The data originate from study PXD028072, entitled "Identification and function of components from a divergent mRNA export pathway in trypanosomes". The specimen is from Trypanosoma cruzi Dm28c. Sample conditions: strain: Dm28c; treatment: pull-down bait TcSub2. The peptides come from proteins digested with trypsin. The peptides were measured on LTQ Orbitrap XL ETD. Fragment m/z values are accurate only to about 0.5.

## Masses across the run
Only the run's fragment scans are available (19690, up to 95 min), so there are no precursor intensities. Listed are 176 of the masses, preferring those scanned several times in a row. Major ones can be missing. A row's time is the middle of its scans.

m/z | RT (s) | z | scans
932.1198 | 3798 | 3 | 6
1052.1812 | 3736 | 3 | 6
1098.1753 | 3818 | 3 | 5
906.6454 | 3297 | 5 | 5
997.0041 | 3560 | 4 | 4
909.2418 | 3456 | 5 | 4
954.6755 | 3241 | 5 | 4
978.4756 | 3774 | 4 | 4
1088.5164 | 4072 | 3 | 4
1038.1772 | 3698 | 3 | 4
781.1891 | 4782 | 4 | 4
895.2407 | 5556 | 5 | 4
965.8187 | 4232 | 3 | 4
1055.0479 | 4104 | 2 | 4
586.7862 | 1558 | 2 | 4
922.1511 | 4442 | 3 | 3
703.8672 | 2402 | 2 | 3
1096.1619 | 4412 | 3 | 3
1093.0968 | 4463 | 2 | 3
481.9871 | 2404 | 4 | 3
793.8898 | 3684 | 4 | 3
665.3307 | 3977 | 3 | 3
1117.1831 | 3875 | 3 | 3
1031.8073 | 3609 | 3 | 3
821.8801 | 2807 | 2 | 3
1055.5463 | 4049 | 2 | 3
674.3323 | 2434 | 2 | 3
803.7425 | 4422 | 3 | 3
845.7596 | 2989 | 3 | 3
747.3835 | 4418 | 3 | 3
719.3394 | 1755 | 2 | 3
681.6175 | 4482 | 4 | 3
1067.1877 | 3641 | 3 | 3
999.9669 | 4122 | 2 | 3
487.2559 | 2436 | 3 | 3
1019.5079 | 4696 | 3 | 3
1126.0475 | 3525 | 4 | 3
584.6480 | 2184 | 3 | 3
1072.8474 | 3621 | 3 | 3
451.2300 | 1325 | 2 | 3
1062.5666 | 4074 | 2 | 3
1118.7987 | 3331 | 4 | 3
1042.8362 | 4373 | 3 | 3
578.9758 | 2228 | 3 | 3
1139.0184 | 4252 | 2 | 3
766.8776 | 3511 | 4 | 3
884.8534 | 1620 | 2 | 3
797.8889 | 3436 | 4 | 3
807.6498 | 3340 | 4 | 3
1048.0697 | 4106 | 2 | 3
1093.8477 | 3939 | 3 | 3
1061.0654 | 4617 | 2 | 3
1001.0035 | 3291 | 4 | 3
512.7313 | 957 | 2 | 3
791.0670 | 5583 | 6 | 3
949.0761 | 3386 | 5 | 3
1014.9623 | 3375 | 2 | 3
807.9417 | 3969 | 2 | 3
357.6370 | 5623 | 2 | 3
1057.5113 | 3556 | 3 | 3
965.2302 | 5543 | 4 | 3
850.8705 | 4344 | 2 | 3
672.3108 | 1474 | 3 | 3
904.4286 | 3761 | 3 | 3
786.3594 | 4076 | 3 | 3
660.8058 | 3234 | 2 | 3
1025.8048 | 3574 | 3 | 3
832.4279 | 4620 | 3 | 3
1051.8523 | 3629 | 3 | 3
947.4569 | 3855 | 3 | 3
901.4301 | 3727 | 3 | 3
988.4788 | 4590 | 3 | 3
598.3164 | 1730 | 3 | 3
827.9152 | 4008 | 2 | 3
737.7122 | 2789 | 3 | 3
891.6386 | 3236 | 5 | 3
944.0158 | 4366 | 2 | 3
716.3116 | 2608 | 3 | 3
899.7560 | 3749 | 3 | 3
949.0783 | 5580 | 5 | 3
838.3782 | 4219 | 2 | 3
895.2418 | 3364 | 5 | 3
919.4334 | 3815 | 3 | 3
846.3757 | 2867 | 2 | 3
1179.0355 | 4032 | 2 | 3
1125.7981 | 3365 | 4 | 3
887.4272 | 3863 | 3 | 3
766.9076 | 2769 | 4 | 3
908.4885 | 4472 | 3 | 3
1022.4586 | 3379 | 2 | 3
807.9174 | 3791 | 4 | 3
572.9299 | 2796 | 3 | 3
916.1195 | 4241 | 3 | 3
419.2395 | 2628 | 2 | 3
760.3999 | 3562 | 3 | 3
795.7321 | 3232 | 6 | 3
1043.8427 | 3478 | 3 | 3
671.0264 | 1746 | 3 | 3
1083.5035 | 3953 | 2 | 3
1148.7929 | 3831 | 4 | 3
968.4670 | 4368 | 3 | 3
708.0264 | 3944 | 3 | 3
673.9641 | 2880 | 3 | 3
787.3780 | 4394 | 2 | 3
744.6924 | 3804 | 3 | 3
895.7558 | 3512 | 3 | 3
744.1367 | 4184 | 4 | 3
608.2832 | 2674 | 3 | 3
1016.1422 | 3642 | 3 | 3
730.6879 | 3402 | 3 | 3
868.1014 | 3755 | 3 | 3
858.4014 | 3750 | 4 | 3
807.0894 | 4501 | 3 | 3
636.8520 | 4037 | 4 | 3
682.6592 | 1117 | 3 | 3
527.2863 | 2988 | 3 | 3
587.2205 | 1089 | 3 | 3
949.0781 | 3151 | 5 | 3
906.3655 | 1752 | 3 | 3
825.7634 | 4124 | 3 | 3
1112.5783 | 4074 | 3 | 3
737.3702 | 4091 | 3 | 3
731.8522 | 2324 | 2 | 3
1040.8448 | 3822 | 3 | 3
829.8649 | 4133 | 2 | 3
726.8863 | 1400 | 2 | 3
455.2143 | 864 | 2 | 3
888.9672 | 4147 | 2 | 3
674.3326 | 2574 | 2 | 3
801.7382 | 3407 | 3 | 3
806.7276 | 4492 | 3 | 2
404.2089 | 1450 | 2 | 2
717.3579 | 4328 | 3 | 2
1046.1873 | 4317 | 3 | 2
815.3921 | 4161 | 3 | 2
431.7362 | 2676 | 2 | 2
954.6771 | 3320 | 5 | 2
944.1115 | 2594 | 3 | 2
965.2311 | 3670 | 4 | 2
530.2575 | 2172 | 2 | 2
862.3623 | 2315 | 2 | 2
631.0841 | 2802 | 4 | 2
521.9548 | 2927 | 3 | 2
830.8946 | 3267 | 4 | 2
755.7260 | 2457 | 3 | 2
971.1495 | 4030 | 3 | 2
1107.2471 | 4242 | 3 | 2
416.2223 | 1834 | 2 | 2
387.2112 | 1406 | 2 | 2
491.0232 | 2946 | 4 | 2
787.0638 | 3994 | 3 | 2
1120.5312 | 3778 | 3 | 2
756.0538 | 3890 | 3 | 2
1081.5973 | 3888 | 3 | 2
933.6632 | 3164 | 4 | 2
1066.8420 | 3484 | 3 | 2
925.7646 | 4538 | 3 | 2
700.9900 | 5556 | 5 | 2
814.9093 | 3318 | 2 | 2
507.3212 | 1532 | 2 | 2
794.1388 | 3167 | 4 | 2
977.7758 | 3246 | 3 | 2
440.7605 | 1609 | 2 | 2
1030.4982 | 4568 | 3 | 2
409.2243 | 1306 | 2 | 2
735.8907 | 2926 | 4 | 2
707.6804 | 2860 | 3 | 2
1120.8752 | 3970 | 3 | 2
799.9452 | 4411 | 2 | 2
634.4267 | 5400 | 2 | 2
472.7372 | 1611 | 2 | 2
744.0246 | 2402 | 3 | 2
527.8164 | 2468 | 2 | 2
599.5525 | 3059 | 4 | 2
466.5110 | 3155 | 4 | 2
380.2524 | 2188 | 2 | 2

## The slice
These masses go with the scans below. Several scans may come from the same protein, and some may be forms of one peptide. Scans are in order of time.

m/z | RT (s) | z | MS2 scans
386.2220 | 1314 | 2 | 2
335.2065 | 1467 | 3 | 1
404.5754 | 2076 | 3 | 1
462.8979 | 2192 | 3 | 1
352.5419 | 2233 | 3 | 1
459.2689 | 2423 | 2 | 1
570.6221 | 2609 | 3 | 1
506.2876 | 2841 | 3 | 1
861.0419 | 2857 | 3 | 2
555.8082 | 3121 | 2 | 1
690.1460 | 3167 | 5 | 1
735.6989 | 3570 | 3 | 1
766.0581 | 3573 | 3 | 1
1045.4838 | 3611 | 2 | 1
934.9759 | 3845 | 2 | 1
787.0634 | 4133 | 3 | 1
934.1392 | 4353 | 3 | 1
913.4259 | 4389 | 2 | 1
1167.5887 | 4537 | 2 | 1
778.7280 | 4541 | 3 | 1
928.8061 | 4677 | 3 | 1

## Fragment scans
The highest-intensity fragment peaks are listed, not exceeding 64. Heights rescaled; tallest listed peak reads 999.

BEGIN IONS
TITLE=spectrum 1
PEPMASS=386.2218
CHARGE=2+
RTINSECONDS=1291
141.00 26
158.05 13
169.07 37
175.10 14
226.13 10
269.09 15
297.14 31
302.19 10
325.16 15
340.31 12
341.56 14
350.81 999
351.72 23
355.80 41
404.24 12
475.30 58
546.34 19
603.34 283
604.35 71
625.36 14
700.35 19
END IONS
Ions assigned: y5 475.30 | y7 +GA 603.34 | y8(2+) +P 350.81 | b2 +AP 169.07 | b3 +G 226.13 | b4 +A 297.14 | b8 625.36 | a2 141.00 | y7 M+1 604.35
Potential peptides:
1. APGAATGVK (prob. 0.99)
Source protein: Histone H3 (TCDM_14033, V5BEW0)

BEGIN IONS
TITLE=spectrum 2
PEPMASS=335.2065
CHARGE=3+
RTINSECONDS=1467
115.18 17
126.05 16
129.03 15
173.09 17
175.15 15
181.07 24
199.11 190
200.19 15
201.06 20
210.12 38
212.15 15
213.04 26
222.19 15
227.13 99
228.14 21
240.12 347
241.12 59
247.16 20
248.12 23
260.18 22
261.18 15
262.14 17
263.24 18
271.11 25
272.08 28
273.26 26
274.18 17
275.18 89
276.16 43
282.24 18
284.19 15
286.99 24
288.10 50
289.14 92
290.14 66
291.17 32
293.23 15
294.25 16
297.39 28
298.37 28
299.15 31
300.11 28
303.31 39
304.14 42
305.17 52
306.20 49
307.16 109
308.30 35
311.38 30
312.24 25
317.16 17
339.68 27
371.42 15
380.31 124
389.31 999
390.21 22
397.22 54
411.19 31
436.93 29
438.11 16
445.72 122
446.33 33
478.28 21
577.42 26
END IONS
Ions assigned: y4 478.28 | y4(2+) 240.12 | y5 +V 577.42 | y5(2+) 289.14 | y7(2+) +VT 389.31 | y8(2+) +I 445.72 | b2 +LI 227.13 | y7-18(2+) 380.31 | a2 199.11
Potential peptides:
1. LIVTVHHGK (prob. 0.98)
Source protein: C2 domain-containing protein (TCDM_06709, V5BG00)

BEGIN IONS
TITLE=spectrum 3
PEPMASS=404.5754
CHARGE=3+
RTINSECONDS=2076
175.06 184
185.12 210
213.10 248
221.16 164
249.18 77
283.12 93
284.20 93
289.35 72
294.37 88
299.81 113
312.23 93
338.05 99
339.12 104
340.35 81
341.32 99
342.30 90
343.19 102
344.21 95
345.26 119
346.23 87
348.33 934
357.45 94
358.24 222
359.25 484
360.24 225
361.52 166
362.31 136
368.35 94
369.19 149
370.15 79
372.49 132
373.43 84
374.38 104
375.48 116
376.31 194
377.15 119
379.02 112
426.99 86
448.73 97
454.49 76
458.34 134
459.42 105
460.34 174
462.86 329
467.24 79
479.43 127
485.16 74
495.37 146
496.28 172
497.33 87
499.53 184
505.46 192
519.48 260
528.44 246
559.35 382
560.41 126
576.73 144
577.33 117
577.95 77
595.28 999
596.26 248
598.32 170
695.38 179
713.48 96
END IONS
Ions assigned: y1 +R 175.06 | y3 +AL 359.25 | y4 +V 458.34 | y5 +T 559.35 | y7 +PG 713.48 | y7(2+) 357.45 | y9(2+) +WR 528.44 | b2 +RW 343.19 | b8(2+) 462.86 | y7-18(2+) 348.33 | b9(2+) or y9-18(2+) 519.48 | y5 M+1 560.41
Potential peptides:
1. RWRPGTVALR (prob. 0.99)
Source protein: Histone H3 (TCDM_14033, V5BEW0)

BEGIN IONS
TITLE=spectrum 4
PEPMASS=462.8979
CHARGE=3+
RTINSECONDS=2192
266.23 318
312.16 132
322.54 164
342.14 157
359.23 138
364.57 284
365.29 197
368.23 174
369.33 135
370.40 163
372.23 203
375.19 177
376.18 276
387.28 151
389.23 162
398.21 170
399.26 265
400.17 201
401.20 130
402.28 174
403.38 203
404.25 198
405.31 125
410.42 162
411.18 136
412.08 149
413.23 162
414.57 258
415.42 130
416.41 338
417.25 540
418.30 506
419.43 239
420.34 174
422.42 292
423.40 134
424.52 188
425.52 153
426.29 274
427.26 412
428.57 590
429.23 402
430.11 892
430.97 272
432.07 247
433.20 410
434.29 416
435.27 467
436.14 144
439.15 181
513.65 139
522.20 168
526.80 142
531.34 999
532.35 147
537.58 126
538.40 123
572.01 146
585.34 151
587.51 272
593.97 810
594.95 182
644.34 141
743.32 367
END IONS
Ions assigned: y3 +VC(cam)R 434.29 | y4 +P 531.34 | y4(2+) 266.23 | y7(2+) +DVL 430.11 | b8(2+) 428.57 | b10(2+) +PV 526.80 | y5 or b6 644.34 | b7 or y6 743.32 | y4 M+1 532.35
Potential peptides:
1. ARGDEDVLPVC(cam)R (prob. 0.98)
Source protein: C2 domain-containing protein (TCDM_06709, V5BG00)

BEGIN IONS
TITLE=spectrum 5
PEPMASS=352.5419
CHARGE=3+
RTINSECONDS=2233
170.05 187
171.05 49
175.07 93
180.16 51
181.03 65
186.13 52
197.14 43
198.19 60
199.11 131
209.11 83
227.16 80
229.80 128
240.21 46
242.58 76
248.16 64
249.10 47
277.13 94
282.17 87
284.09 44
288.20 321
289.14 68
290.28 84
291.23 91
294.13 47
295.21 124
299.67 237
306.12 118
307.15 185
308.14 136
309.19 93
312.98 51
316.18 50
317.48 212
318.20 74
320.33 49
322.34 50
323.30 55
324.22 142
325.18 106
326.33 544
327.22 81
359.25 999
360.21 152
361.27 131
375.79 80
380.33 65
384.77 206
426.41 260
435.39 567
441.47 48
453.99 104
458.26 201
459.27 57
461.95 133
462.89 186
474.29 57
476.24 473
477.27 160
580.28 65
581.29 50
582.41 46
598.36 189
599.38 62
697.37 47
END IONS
Against scan 3, this peptide measures about 156.10 Da lighter. The peaks in common include that scan's y1, y3 and y4. Moved by the same mass, divided by the ion's charge: scan 3's b8(2+) to 384.77 (b7(2+) here).
Ions assigned: y1 +R 175.07 | y2 +L 288.20 | y3 +A 359.25 | y4 +V 458.26 | y4(2+) 229.80 | y8(2+) 435.39 | b5 598.36 | b6 +V 697.37 | b7(2+) +A 384.77 | b5(2+) or y6-18(2+) 299.67 | y3 M+1 360.21 | y4 M+1 459.27 | b5 M+1 599.38
Potential peptides:
1. WRPGTVALR (prob. 0.99)
Source protein: Histone H3 (TCDM_14033, V5BEW0)

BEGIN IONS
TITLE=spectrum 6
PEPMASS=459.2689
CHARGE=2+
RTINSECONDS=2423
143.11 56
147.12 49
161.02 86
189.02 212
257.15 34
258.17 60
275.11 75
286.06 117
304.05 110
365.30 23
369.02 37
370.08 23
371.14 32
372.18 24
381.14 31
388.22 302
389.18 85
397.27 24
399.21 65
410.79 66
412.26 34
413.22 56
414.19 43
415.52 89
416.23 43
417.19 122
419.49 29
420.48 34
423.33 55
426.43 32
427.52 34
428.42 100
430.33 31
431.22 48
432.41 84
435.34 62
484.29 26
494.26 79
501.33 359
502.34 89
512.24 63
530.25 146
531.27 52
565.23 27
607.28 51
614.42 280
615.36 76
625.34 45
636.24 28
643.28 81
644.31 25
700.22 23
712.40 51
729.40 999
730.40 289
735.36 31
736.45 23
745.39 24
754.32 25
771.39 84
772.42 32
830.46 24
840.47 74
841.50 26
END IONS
Ions assigned: y1 +K 147.12 | y2 +Q 275.11 | y3 +L 388.22 | y4 +L 501.33 | y5 +L 614.42 | y6 +D 729.40 | y7 +T 830.46 | b2 +ST 189.02 | b3 +D 304.05 | b4 +L 417.19 | b5 +L 530.25 | b6 +L 643.28 | b7 +Q 771.39 | y2-18 257.15 | y2-17 258.17 | y4-17 484.29 | y6-17 712.40 | b3-18 286.06 | b4-18 399.21 | b5-18 512.24 | b6-18 625.34 | b7-17 754.32 | a2 161.02 | y3 M+1 389.18 | y4 M+1 502.34 | b5 M+1 531.27 | b6 M+1 644.31 | y6 M+1 730.40 | b7 M+1 772.42
Potential peptides:
1. STDLLLQK (prob. 0.99)
Source protein: Histone H3 (TCDM_14033, V5BEW0)

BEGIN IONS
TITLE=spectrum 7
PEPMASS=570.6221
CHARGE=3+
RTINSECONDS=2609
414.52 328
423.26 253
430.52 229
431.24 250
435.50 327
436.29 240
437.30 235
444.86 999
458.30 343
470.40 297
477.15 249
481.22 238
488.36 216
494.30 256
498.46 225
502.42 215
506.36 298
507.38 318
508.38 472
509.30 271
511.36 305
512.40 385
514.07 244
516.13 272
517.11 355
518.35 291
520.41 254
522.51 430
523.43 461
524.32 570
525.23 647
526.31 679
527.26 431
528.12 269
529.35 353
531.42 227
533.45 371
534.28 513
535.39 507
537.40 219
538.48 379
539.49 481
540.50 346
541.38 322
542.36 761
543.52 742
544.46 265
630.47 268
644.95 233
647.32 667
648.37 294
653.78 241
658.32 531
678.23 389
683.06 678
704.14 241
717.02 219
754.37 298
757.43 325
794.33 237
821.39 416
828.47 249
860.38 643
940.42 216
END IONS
Ions assigned: y3 +QQR 431.24 | y5 +SE 647.32 | y6 +F 794.33 | y9(2+) +VAS 526.31 | b6 658.32 | b7 +V 757.43 | b8 +A 828.47 | b9(2+) +S 458.30 | b13(2+) 704.14 | y5 M+1 648.37
Potential peptides:
1. KDDSLVVASFSEQQR as its M+1 isotope (prob. 0.98)
Source protein: Translation initiation factor beta propellor-like domain-containing protein (TCDM_06177, V5BCM0)

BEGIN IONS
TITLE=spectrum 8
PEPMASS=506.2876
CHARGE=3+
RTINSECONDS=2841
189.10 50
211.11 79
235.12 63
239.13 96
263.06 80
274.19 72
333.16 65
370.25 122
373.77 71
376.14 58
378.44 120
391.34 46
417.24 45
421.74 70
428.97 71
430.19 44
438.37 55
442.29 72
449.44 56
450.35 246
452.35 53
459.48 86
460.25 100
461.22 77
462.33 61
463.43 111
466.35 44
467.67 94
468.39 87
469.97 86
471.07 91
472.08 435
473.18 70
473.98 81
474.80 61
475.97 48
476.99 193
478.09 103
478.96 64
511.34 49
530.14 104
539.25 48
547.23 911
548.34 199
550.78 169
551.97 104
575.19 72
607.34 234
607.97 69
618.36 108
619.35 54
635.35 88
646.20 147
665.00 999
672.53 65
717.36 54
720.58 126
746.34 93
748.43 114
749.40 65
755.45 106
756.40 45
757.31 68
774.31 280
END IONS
Compared with scan 6, the neutral mass is about 599.32 Da heavier. Recurring here: that scan's b2, b4 and b5. Moved by the same mass: scan 6's y1 to 746.34 (y6 here).
Ions assigned: y4 547.23 | y5 +A 618.36 | y6 +K 746.34 | y6(2+) 373.77 | y9(2+) +LLQ 550.78 | y10(2+) +L 607.34 | y11(2+) +D 665.00 | b2 +ST 189.10 | b4 +DL 417.24 | b5 +L 530.14 | b8(2+) or y3 450.35 | y4 M+1 548.34 | y5 M+1 619.35
Potential peptides:
1. STDLLLQKAPFQR (prob. 0.99)
Source protein: Histone H3 (TCDM_14033, V5BEW0)

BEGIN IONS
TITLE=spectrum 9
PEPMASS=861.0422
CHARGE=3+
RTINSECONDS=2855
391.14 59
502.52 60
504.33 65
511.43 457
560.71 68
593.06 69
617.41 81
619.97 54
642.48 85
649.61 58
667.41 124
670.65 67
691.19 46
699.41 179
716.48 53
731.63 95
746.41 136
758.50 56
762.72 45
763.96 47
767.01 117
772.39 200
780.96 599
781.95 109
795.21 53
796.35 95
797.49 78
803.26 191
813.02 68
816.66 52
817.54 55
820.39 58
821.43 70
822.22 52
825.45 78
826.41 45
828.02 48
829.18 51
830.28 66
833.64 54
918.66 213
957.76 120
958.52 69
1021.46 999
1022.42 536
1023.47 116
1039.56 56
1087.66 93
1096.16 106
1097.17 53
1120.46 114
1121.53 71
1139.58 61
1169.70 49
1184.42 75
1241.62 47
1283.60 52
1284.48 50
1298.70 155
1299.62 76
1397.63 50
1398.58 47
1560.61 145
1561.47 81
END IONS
Ions assigned: y3 +SER 391.14 | y4 +L 504.33 | y5 +Y 667.41 | y6 +E 796.35 | y8 +PQ 1021.46 | y8(2+) 511.43 | y9 +Y 1184.42 | y9(2+) 593.06 | y10 +G 1241.62 | y11 +G 1298.70 | y12(2+) +Y 731.63 | y13(2+) +Y 813.02 | y15(2+) +PN 918.66 | y19(2+) 1169.70 | b5 617.41 | b6 +E 746.41 | b9 +PNY 1120.46 | b10 +Y 1283.60 | b10(2+) 642.48 | b12 +GG 1397.63 | b12(2+) 699.41 | b13 +Y 1560.61 | b13(2+) 780.96 | b17(2+) 1039.56 | b19(2+) +LS 1139.58 | b7-18 825.45 | b18(2+) or y18-18(2+) 1096.16 | y8 M+1 1022.42 | b9 M+1 1121.53 | b10 M+1 1284.48 | y11 M+1 1299.62 | b12 M+1 1398.58 | b13 M+1 1561.47
Potential peptides:
1. SREEDEPNYYGGYPQEYLSER (prob. 0.99)
Source protein: C2 domain-containing protein (TCDM_06709, V5BG00)

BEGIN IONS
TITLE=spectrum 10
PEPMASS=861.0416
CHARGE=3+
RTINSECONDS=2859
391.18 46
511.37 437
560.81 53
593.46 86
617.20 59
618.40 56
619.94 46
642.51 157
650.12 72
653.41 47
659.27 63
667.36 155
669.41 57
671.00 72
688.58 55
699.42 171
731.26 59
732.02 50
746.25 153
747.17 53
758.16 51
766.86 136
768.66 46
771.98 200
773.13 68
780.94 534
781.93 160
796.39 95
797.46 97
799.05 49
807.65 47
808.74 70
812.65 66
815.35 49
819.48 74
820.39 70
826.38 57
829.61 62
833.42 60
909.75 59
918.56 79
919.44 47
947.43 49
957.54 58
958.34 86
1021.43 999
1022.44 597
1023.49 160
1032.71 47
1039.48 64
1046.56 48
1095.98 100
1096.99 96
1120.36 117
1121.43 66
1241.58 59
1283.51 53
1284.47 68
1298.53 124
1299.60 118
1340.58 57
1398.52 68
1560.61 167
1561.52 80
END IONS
The same precursor as scan 9 and at about the same time. The peaks in common include scan 9's y5, y6, y8, y8(2+), y10, y11, y12(2+) and y15(2+).
Ions assigned: y3 +SER 391.18 | y5 +YL 667.36 | y6 +E 796.39 | y8 +PQ 1021.43 | y8(2+) 511.37 | y10 +GY 1241.58 | y11 +G 1298.53 | y12(2+) +Y 731.26 | y15(2+) +PNY 918.56 | b5 617.20 | b6 +E 746.25 | b9 +PNY 1120.36 | b9(2+) 560.81 | b10 +Y 1283.51 | b10(2+) 642.51 | b11 +G 1340.58 | b12(2+) +G 699.42 | b13 +Y 1560.61 | b13(2+) 780.94 | b16(2+) +PQE 958.34 | b17(2+) +Y 1039.48 | b13-18(2+) 771.98 | a7 815.35 | b18(2+) or y18-18(2+) 1095.98 | b6 M+1 747.17 | y8 M+1 1022.44 | b9 M+1 1121.43 | y11 M+1 1299.60 | b13 M+1 1561.52
Potential peptides:
1. SREEDEPNYYGGYPQEYLSER (prob. 0.99)
Source protein: C2 domain-containing protein (TCDM_06709, V5BG00)

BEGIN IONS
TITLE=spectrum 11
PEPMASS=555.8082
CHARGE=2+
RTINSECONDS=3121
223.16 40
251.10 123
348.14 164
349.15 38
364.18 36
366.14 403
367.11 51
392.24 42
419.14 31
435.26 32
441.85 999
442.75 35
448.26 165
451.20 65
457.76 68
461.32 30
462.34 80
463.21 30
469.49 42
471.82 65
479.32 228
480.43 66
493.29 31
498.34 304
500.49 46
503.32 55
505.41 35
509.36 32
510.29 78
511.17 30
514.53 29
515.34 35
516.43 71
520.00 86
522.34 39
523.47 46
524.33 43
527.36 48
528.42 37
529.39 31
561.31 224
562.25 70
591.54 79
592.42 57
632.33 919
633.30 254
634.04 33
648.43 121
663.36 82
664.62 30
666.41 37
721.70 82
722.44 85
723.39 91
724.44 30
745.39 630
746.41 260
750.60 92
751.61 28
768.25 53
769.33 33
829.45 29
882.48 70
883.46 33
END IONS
Ions assigned: y3 +C(cam)LR 448.26 | y4 +L 561.31 | y5 +A 632.33 | y6 +L 745.39 | y7 +H 882.48 | y7(2+) 441.85 | y8(2+) +I 498.34 | b3 +DIH 366.14 | b4 +L 479.32 | b6 +AL 663.36 | b3-18 348.14 | b4-18 461.32 | a5 522.34 | b3 M+1 367.11 | b4 M+1 480.43 | y4 M+1 562.25 | y5 M+1 633.30 | y6 M+1 746.41 | y7 M+1 883.46
Potential peptides:
1. DIHLALC(cam)LR (prob. 0.99)
Source protein: Histone H3 (TCDM_14033, V5BEW0)

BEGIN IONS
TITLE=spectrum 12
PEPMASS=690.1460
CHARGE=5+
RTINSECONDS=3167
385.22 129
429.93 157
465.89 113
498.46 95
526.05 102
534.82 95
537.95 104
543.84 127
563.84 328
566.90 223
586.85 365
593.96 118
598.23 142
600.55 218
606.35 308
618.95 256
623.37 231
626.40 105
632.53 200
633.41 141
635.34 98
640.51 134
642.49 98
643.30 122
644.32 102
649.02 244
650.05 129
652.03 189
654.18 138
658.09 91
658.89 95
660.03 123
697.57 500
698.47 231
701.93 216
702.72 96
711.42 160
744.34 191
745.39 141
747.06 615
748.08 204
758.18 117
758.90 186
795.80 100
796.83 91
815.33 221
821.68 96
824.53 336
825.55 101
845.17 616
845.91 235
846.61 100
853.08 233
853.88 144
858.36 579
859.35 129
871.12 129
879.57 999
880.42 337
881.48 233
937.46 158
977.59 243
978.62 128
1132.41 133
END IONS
Ions assigned: y11(2+) 649.02 | y12(2+) +P 697.57 | y13(2+) +V 747.06 | y15(2+) +PV 845.17 | y15(3+) 563.84 | y16(3+) +Q 606.35 | b12(2+) 701.93 | b14(2+) +LN 815.33 | b15(2+) +Q 879.57 | b15(3+) 586.85 | b17(2+) +PV 977.59 | b23(3+) 858.36 | y5-17 643.30
Potential peptides:
1. SINIHHDPEDDELNQPVVPPPPMTLDELRK as its M+1 isotope (prob. 0.85)
2. other (prob. 0.15)
Source protein: C2 domain-containing protein (TCDM_06709, V5BG00)

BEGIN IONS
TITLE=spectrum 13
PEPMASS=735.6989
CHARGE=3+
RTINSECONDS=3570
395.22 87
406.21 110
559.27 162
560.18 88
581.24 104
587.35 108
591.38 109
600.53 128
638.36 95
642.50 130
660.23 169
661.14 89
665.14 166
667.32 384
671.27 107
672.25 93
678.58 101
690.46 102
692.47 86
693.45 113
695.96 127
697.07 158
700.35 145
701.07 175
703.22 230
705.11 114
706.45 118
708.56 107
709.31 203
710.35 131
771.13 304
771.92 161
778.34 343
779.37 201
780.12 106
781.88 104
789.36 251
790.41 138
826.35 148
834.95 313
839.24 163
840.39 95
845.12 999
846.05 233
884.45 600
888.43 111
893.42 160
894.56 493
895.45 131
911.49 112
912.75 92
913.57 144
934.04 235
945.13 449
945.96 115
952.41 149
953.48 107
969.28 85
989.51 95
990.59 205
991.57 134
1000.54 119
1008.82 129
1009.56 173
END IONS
Ions assigned: y6 778.34 | y7 +D 893.42 | y11(2+) 693.45 | y13(2+) +VG 771.13 | y14(2+) +F 845.12 | y15(2+) +V 894.56 | y16(2+) +T 945.13 | b11(2+) 600.53 | y6 M+1 779.37
Potential peptides:
1. TSQTVFVGEHLLDPEEFTR (prob. 0.99)
Source protein: sterol 22-desaturase (TCDM_02065, V5BSB7)

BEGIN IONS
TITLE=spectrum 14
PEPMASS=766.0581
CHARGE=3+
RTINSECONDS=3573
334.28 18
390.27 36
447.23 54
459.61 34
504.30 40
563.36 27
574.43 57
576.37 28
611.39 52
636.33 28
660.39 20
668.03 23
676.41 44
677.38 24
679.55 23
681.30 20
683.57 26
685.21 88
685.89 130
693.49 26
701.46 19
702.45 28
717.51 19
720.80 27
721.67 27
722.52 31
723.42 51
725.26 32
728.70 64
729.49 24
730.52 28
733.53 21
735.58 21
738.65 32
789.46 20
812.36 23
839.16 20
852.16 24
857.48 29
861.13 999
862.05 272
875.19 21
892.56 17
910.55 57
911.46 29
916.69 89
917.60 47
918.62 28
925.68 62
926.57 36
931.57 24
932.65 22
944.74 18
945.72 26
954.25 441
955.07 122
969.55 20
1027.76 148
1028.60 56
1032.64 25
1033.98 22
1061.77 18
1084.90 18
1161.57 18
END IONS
Ions assigned: y9 1032.64 | y15(2+) 861.13 | y16(2+) +E 925.68 | y17(2+) +G 954.25 | y18(2+) +F 1027.76 | b3 +(ac)-SIF 390.27 | b4 +G 447.23 | b5 +E 576.37 | y16-18(2+) 916.69
Potential peptides:
1. (ac)-SIFGEPLPHEDDTATSLIRR (prob. 0.99)
Source protein: C2 domain-containing protein (TCDM_06709, V5BG00)

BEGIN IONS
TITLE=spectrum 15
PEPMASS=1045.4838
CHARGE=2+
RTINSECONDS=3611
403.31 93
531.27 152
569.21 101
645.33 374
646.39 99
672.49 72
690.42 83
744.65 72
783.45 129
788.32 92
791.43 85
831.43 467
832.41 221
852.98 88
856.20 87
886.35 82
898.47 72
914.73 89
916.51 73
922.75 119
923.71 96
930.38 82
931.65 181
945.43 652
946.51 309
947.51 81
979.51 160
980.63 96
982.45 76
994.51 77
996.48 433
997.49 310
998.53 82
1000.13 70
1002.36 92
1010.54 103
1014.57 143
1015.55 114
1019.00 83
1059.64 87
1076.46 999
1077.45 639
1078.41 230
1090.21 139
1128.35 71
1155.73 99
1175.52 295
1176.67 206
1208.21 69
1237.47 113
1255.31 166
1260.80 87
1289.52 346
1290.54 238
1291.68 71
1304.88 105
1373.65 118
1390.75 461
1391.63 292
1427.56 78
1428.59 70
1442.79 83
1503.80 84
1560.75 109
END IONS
Ions assigned: y3 +EVR 403.31 | y4 +Q 531.27 | y5 +N 645.33 | y6 +W 831.43 | y7 +N 945.43 | y8 +M 1076.46 | y9 +V 1175.52 | y10 +N 1289.52 | y11 +T 1390.75 | y12 +L 1503.80 | y13 +G 1560.75 | y16(2+) +GED 931.65 | b10 1014.57 | y11-17 1373.65 | b6-18 569.21 | b8-18 783.45 | b9-17 898.47 | b10-18 996.48 | b11-17 1128.35 | b13-18 1427.56 | a7 672.49 | y5 M+1 646.39 | y6 M+1 832.41 | y7 M+1 946.51 | b10-18 M+1 997.49 | b10 M+1 1015.55 | y8 M+1 1077.45 | y9 M+1 1176.67 | y10 M+1 1290.54 | y11 M+1 1391.63
Potential peptides:
1. EVGEDGLTNVMNWNQEVR (prob. 0.99)
Source protein: C2 domain-containing protein (TCDM_06709, V5BG00)

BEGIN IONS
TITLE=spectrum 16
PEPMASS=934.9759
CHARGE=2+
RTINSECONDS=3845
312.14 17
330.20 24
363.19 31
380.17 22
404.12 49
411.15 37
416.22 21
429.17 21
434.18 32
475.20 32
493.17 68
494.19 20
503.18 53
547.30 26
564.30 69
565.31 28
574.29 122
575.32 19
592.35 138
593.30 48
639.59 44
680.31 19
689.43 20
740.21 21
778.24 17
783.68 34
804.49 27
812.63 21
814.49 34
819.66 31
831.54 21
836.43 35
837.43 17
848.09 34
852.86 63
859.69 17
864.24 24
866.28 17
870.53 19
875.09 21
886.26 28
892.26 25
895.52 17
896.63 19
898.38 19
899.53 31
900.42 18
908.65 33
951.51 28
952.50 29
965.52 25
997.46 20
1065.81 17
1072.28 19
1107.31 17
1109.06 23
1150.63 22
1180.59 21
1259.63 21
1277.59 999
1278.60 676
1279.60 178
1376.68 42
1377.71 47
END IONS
Ions assigned: y4 503.18 | y7 +GYL 836.43 | y8 +D 951.51 | y10 +TQ 1180.59 | y11 +P 1277.59 | y12 +V 1376.68 | b3 +YSE 380.17 | b4 +L 493.17 | b5 +V 592.35 | y11-18 1259.63 | b4-18 475.20 | b5-18 574.29 | a5 564.30 | b4 M+1 494.19 | b5-18 M+1 575.32 | b5 M+1 593.30 | y7 M+1 837.43 | y11 M+1 1278.60
Potential peptides:
1. YSELVPTQDGYLWGLK (prob. 0.90)
Source protein: Translation initiation factor beta propellor-like domain-containing protein (TCDM_06177, V5BCM0)

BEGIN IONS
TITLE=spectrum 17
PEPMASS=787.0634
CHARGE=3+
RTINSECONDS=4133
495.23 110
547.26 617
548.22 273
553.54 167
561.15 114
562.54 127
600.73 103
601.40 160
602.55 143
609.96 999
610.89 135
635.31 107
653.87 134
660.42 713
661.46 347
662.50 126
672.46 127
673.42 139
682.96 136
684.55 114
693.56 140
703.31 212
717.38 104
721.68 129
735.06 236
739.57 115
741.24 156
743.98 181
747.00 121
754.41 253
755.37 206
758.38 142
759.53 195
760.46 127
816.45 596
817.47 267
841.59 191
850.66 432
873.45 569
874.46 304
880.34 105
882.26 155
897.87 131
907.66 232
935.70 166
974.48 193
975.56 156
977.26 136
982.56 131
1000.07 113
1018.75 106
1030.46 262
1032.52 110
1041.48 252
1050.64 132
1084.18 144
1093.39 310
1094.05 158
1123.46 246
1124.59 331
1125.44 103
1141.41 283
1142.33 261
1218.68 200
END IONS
Ions assigned: y4 547.26 | y6 +VL 759.53 | y7 +G 816.45 | y8 +G 873.45 | y9 +T 974.48 | y11 +PF 1218.68 | y11(2+) 609.96 | y14(2+) +GTT 739.57 | b10 1141.41 | b12(2+) +PF 693.56 | b13(2+) +T 743.98 | b16(2+) +GGV 850.66 | b20(2+) 1093.39 | b5-18 635.31 | b20-18(2+) 1084.18 | y5 or y12(2+) 660.42 | y20(2+) or b10-18 1123.46 | y4 M+1 548.22 | y7 M+1 817.47 | y8 M+1 874.46
Potential peptides:
1. IFQYTDNGTTPFTGGVLC(cam)VLR (prob. 0.99)
Source protein: C2 domain-containing protein (TCDM_06709, V5BG00)

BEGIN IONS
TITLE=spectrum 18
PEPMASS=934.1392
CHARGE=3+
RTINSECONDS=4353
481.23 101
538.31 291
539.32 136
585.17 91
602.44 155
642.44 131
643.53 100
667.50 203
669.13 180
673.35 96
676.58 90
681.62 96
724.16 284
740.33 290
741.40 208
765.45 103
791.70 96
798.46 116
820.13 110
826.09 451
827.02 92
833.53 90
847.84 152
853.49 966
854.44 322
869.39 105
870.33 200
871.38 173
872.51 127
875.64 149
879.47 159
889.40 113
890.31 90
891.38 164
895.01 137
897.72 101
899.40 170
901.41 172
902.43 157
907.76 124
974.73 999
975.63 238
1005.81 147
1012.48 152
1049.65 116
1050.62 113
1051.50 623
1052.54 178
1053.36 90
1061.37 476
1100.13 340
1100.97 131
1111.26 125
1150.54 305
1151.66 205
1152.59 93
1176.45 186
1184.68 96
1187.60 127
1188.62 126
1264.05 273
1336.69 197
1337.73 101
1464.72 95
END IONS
Ions assigned: y5 602.44 | y6 +Y 765.45 | y7 +N 879.47 | y9 +DG 1051.50 | y10 +V 1150.54 | y11 +W 1336.69 | y17(2+) 974.73 | b7 740.33 | b8 +I 853.49 | b10 +PV 1049.65 | b13(2+) +SQS 676.58 | b14 +L 1464.72 | b15(2+) +W 826.09 | b16(2+) +V 875.64 | b20(2+) 1100.13 | b13-18(2+) 667.50 | b8 M+1 854.44 | y9 M+1 1052.54 | y10 M+1 1151.66 | y11 M+1 1337.73
Potential peptides:
1. IPDVEDAIPVSQSLWVDGNYDVLQK (prob. 0.90)
Source protein: Uncharacterized protein (C4B63_51g96, A0A2V2V1X5)

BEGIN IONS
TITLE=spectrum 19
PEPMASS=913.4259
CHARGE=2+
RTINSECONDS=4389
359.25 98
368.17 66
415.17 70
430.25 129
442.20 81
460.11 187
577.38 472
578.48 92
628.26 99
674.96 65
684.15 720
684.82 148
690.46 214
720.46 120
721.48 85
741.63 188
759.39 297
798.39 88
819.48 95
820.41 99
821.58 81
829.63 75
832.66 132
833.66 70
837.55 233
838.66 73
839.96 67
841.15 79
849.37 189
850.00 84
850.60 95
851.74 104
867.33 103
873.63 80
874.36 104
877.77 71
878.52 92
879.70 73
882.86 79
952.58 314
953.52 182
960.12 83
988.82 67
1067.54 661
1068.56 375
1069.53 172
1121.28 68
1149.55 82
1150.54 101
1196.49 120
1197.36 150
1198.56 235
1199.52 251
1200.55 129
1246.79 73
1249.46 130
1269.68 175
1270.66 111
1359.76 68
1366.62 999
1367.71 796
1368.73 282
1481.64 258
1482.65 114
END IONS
Ions assigned: y3 +LAR 359.25 | y4 +A 430.25 | y5 +F 577.38 | y6 +I 690.46 | y7 +F 837.55 | y8 +D 952.58 | y9 +D 1067.54 | y10 +M 1198.56 | y11 +A 1269.68 | y12 +P 1366.62 | y12(2+) 684.15 | y13 +D 1481.64 | y13(2+) 741.63 | b5 460.11 | b7 +PA 628.26 | b8 +M 759.39 | b9 +D 874.36 | b12 +DFI 1249.46 | y7-18 819.48 | y7-17 820.41 | y12-18(2+) 674.96 | b5-18 442.20 | y5 M+1 578.48 | y7 M+1 838.66 | y8 M+1 953.52 | y9 M+1 1068.56 | y11 M+1 1270.66 | y12 M+1 1367.71 | y13 M+1 1482.65
Potential peptides:
1. GSAEDPAMDDFIFALAR (prob. 0.99)
Source protein: Uncharacterized protein (C4B63_51g96, A0A2V2V1X5)

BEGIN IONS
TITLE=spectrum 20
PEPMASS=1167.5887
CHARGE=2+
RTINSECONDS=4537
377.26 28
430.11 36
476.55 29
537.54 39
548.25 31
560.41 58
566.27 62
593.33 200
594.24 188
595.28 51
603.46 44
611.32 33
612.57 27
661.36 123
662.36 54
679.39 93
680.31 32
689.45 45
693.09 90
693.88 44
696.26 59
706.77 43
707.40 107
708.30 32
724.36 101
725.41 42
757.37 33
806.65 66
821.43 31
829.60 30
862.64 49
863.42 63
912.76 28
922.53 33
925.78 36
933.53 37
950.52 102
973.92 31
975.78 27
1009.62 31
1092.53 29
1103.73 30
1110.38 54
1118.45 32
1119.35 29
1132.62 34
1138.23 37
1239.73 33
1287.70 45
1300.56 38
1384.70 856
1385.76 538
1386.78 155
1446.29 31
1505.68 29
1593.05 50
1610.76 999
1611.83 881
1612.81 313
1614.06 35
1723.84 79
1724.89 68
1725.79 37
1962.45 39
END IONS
Ions assigned: y3 +TEK 377.26 | y5 +LI 603.46 | y11 1287.70 | y12 +P 1384.70 | y12(2+) 693.09 | y13(2+) +E 757.37 | y14 +P 1610.76 | y15 +L 1723.84 | b5 611.32 | b6 +L 724.36 | b7 +P 821.43 | b8 +E 950.52 | b4-18 430.11 | b5-18 593.33 | b6-17 707.40 | a6 696.26 | a8 922.53 | b6-17 M+1 708.30 | b6 M+1 725.41 | y12 M+1 1385.76 | y14 M+1 1611.83 | y15 M+1 1724.89
Potential peptides:
1. EGFNYLPEPPSQIMQLITEK (prob. 0.99)
Source protein: C2 domain-containing protein (TCDM_06709, V5BG00)

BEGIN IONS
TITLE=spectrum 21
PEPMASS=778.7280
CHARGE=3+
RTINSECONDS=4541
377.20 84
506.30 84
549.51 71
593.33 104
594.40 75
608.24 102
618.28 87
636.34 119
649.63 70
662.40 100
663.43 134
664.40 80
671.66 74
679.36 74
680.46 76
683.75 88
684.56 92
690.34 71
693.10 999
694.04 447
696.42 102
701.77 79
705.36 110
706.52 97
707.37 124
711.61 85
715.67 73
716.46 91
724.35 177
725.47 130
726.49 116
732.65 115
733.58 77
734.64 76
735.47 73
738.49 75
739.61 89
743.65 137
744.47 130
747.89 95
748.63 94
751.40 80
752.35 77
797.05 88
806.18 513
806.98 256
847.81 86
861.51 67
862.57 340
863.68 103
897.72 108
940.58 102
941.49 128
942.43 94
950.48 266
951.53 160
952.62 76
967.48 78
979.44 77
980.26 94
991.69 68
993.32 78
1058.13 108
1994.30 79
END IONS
The same neutral mass as scan 20, in a different charge state and at about the same time. Shared peaks include that scan's b6, b8, y3 and y12(2+).
Ions assigned: y3 +TEK 377.20 | y12(2+) 693.10 | y14(2+) +PE 806.18 | b6 724.35 | b8 +PE 950.48 | b12(2+) 680.46 | b17(2+) 979.44 | y13-18(2+) 748.63 | y14-18(2+) 797.05 | b5-18 593.33 | b6-17 707.37 | a6 696.42 | y7 or y15(2+) 862.57 | b8 M+1 951.53
Potential peptides:
1. EGFNYLPEPPSQIMQLITEK (prob. 0.60)
2. other (prob. 0.40)
Source protein: C2 domain-containing protein (TCDM_06709, V5BG00), if the peptide is right

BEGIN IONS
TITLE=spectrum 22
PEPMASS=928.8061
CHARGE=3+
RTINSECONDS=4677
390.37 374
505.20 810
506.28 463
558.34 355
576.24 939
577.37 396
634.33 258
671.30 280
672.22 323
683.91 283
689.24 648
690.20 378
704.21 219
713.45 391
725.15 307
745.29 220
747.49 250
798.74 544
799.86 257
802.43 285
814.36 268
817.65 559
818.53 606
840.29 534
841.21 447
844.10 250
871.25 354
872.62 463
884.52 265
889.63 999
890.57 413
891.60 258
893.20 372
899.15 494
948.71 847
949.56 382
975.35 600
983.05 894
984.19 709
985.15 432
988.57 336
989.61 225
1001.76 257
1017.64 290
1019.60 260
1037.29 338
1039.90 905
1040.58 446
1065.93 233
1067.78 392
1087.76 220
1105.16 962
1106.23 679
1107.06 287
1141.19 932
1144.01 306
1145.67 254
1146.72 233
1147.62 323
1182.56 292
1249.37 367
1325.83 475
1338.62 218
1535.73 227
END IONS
Ions assigned: y3 +TNR 390.37 | y4 +D 505.20 | y5 +A 576.24 | y6 +L 689.24 | y7 +L 802.43 | y9 +VS 988.57 | y10 +V 1087.76 | y16(2+) 884.52 | y19(2+) +AAQ 1019.60 | b6 634.33 | b7 +L 747.49 | b8 +A 818.53 | b10 +AQ 1017.64 | b17(2+) 899.15 | b21(2+) 1105.16 | y6-18 671.30 | b19-18(2+) 983.05 | y8 or b9 889.63 | y17(2+) or b18(2+) 948.71 | y5 M+1 577.37 | y6 M+1 690.20 | y9 M+1 989.61
Potential peptides:
1. FQSSAILAAQEATESYVVSLLADTNR (prob. 0.99)
Source protein: Histone H3 (TCDM_14033, V5BEW0)

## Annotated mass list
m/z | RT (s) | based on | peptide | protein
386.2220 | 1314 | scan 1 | APGAATGVK | Histone H3 (V5BEW0)
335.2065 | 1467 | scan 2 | LIVTVHHGK | C2 domain-containing protein (V5BG00)
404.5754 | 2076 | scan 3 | RWRPGTVALR | Histone H3 (V5BEW0)
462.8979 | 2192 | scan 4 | ARGDEDVLPVC(cam)R | C2 domain-containing protein (V5BG00)
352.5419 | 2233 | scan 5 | WRPGTVALR | Histone H3 (V5BEW0)
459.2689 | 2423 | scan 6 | STDLLLQK | Histone H3 (V5BEW0)
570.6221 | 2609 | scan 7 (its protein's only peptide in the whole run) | KDDSLVVASFSEQQR as its M+1 isotope | Translation initiation factor beta propellor-like domain-containing protein (V5BCM0) (rests on one peptide)
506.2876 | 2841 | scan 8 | STDLLLQKAPFQR | Histone H3 (V5BEW0)
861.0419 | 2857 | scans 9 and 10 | SREEDEPNYYGGYPQEYLSER | C2 domain-containing protein (V5BG00)
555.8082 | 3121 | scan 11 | DIHLALC(cam)LR | Histone H3 (V5BEW0)
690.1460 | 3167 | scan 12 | SINIHHDPEDDELNQPVVPPPPMTLDELRK as its M+1 isotope | C2 domain-containing protein (V5BG00)
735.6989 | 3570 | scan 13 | TSQTVFVGEHLLDPEEFTR | sterol 22-desaturase (V5BSB7)
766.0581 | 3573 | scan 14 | (ac)-SIFGEPLPHEDDTATSLIRR | C2 domain-containing protein (V5BG00)
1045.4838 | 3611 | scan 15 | EVGEDGLTNVMNWNQEVR | C2 domain-containing protein (V5BG00)
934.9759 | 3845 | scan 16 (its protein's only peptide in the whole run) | YSELVPTQDGYLWGLK | Translation initiation factor beta propellor-like domain-containing protein (V5BCM0) (rests on one peptide)
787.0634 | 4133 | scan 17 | IFQYTDNGTTPFTGGVLC(cam)VLR | C2 domain-containing protein (V5BG00)
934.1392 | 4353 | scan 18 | IPDVEDAIPVSQSLWVDGNYDVLQK | Uncharacterized protein (A0A2V2V1X5)
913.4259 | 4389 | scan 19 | GSAEDPAMDDFIFALAR | Uncharacterized protein (A0A2V2V1X5)
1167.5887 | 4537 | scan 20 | EGFNYLPEPPSQIMQLITEK | C2 domain-containing protein (V5BG00)
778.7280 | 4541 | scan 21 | EGFNYLPEPPSQIMQLITEK (uncertain) | C2 domain-containing protein (V5BG00), if the peptide is right
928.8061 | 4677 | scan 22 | FQSSAILAAQEATESYVVSLLADTNR | Histone H3 (V5BEW0)

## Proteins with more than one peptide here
- Scans 1, 3, 5, 6, 8, 11 and 22: 7 peptides of Histone H3 (TCDM_14033, V5BEW0). These scans cover residues 25-33, 38-47, 55-67, 82-107 and 121-129 of its 133 residues.
- Scans 2, 4, 9, 10, 12, 14, 15, 17 and 20: 8 peptides of C2 domain-containing protein (TCDM_06709, V5BG00). These scans cover residues 2-21, 91-120, 130-138, 220-231, 285-305, 334-353, 495-512 and 756-776 of its 935 residues. Scan 21 may belong here too.
- Scans 7 and 16: 2 peptides of Translation initiation factor beta propellor-like domain-containing protein (TCDM_06177, V5BCM0). These scans cover residues 15-29 and 68-83 of its 376 residues.
- Scans 18 and 19: 2 peptides of Uncharacterized protein (C4B63_51g96, A0A2V2V1X5). These scans cover residues 369-393 and 433-449 of its 524 residues.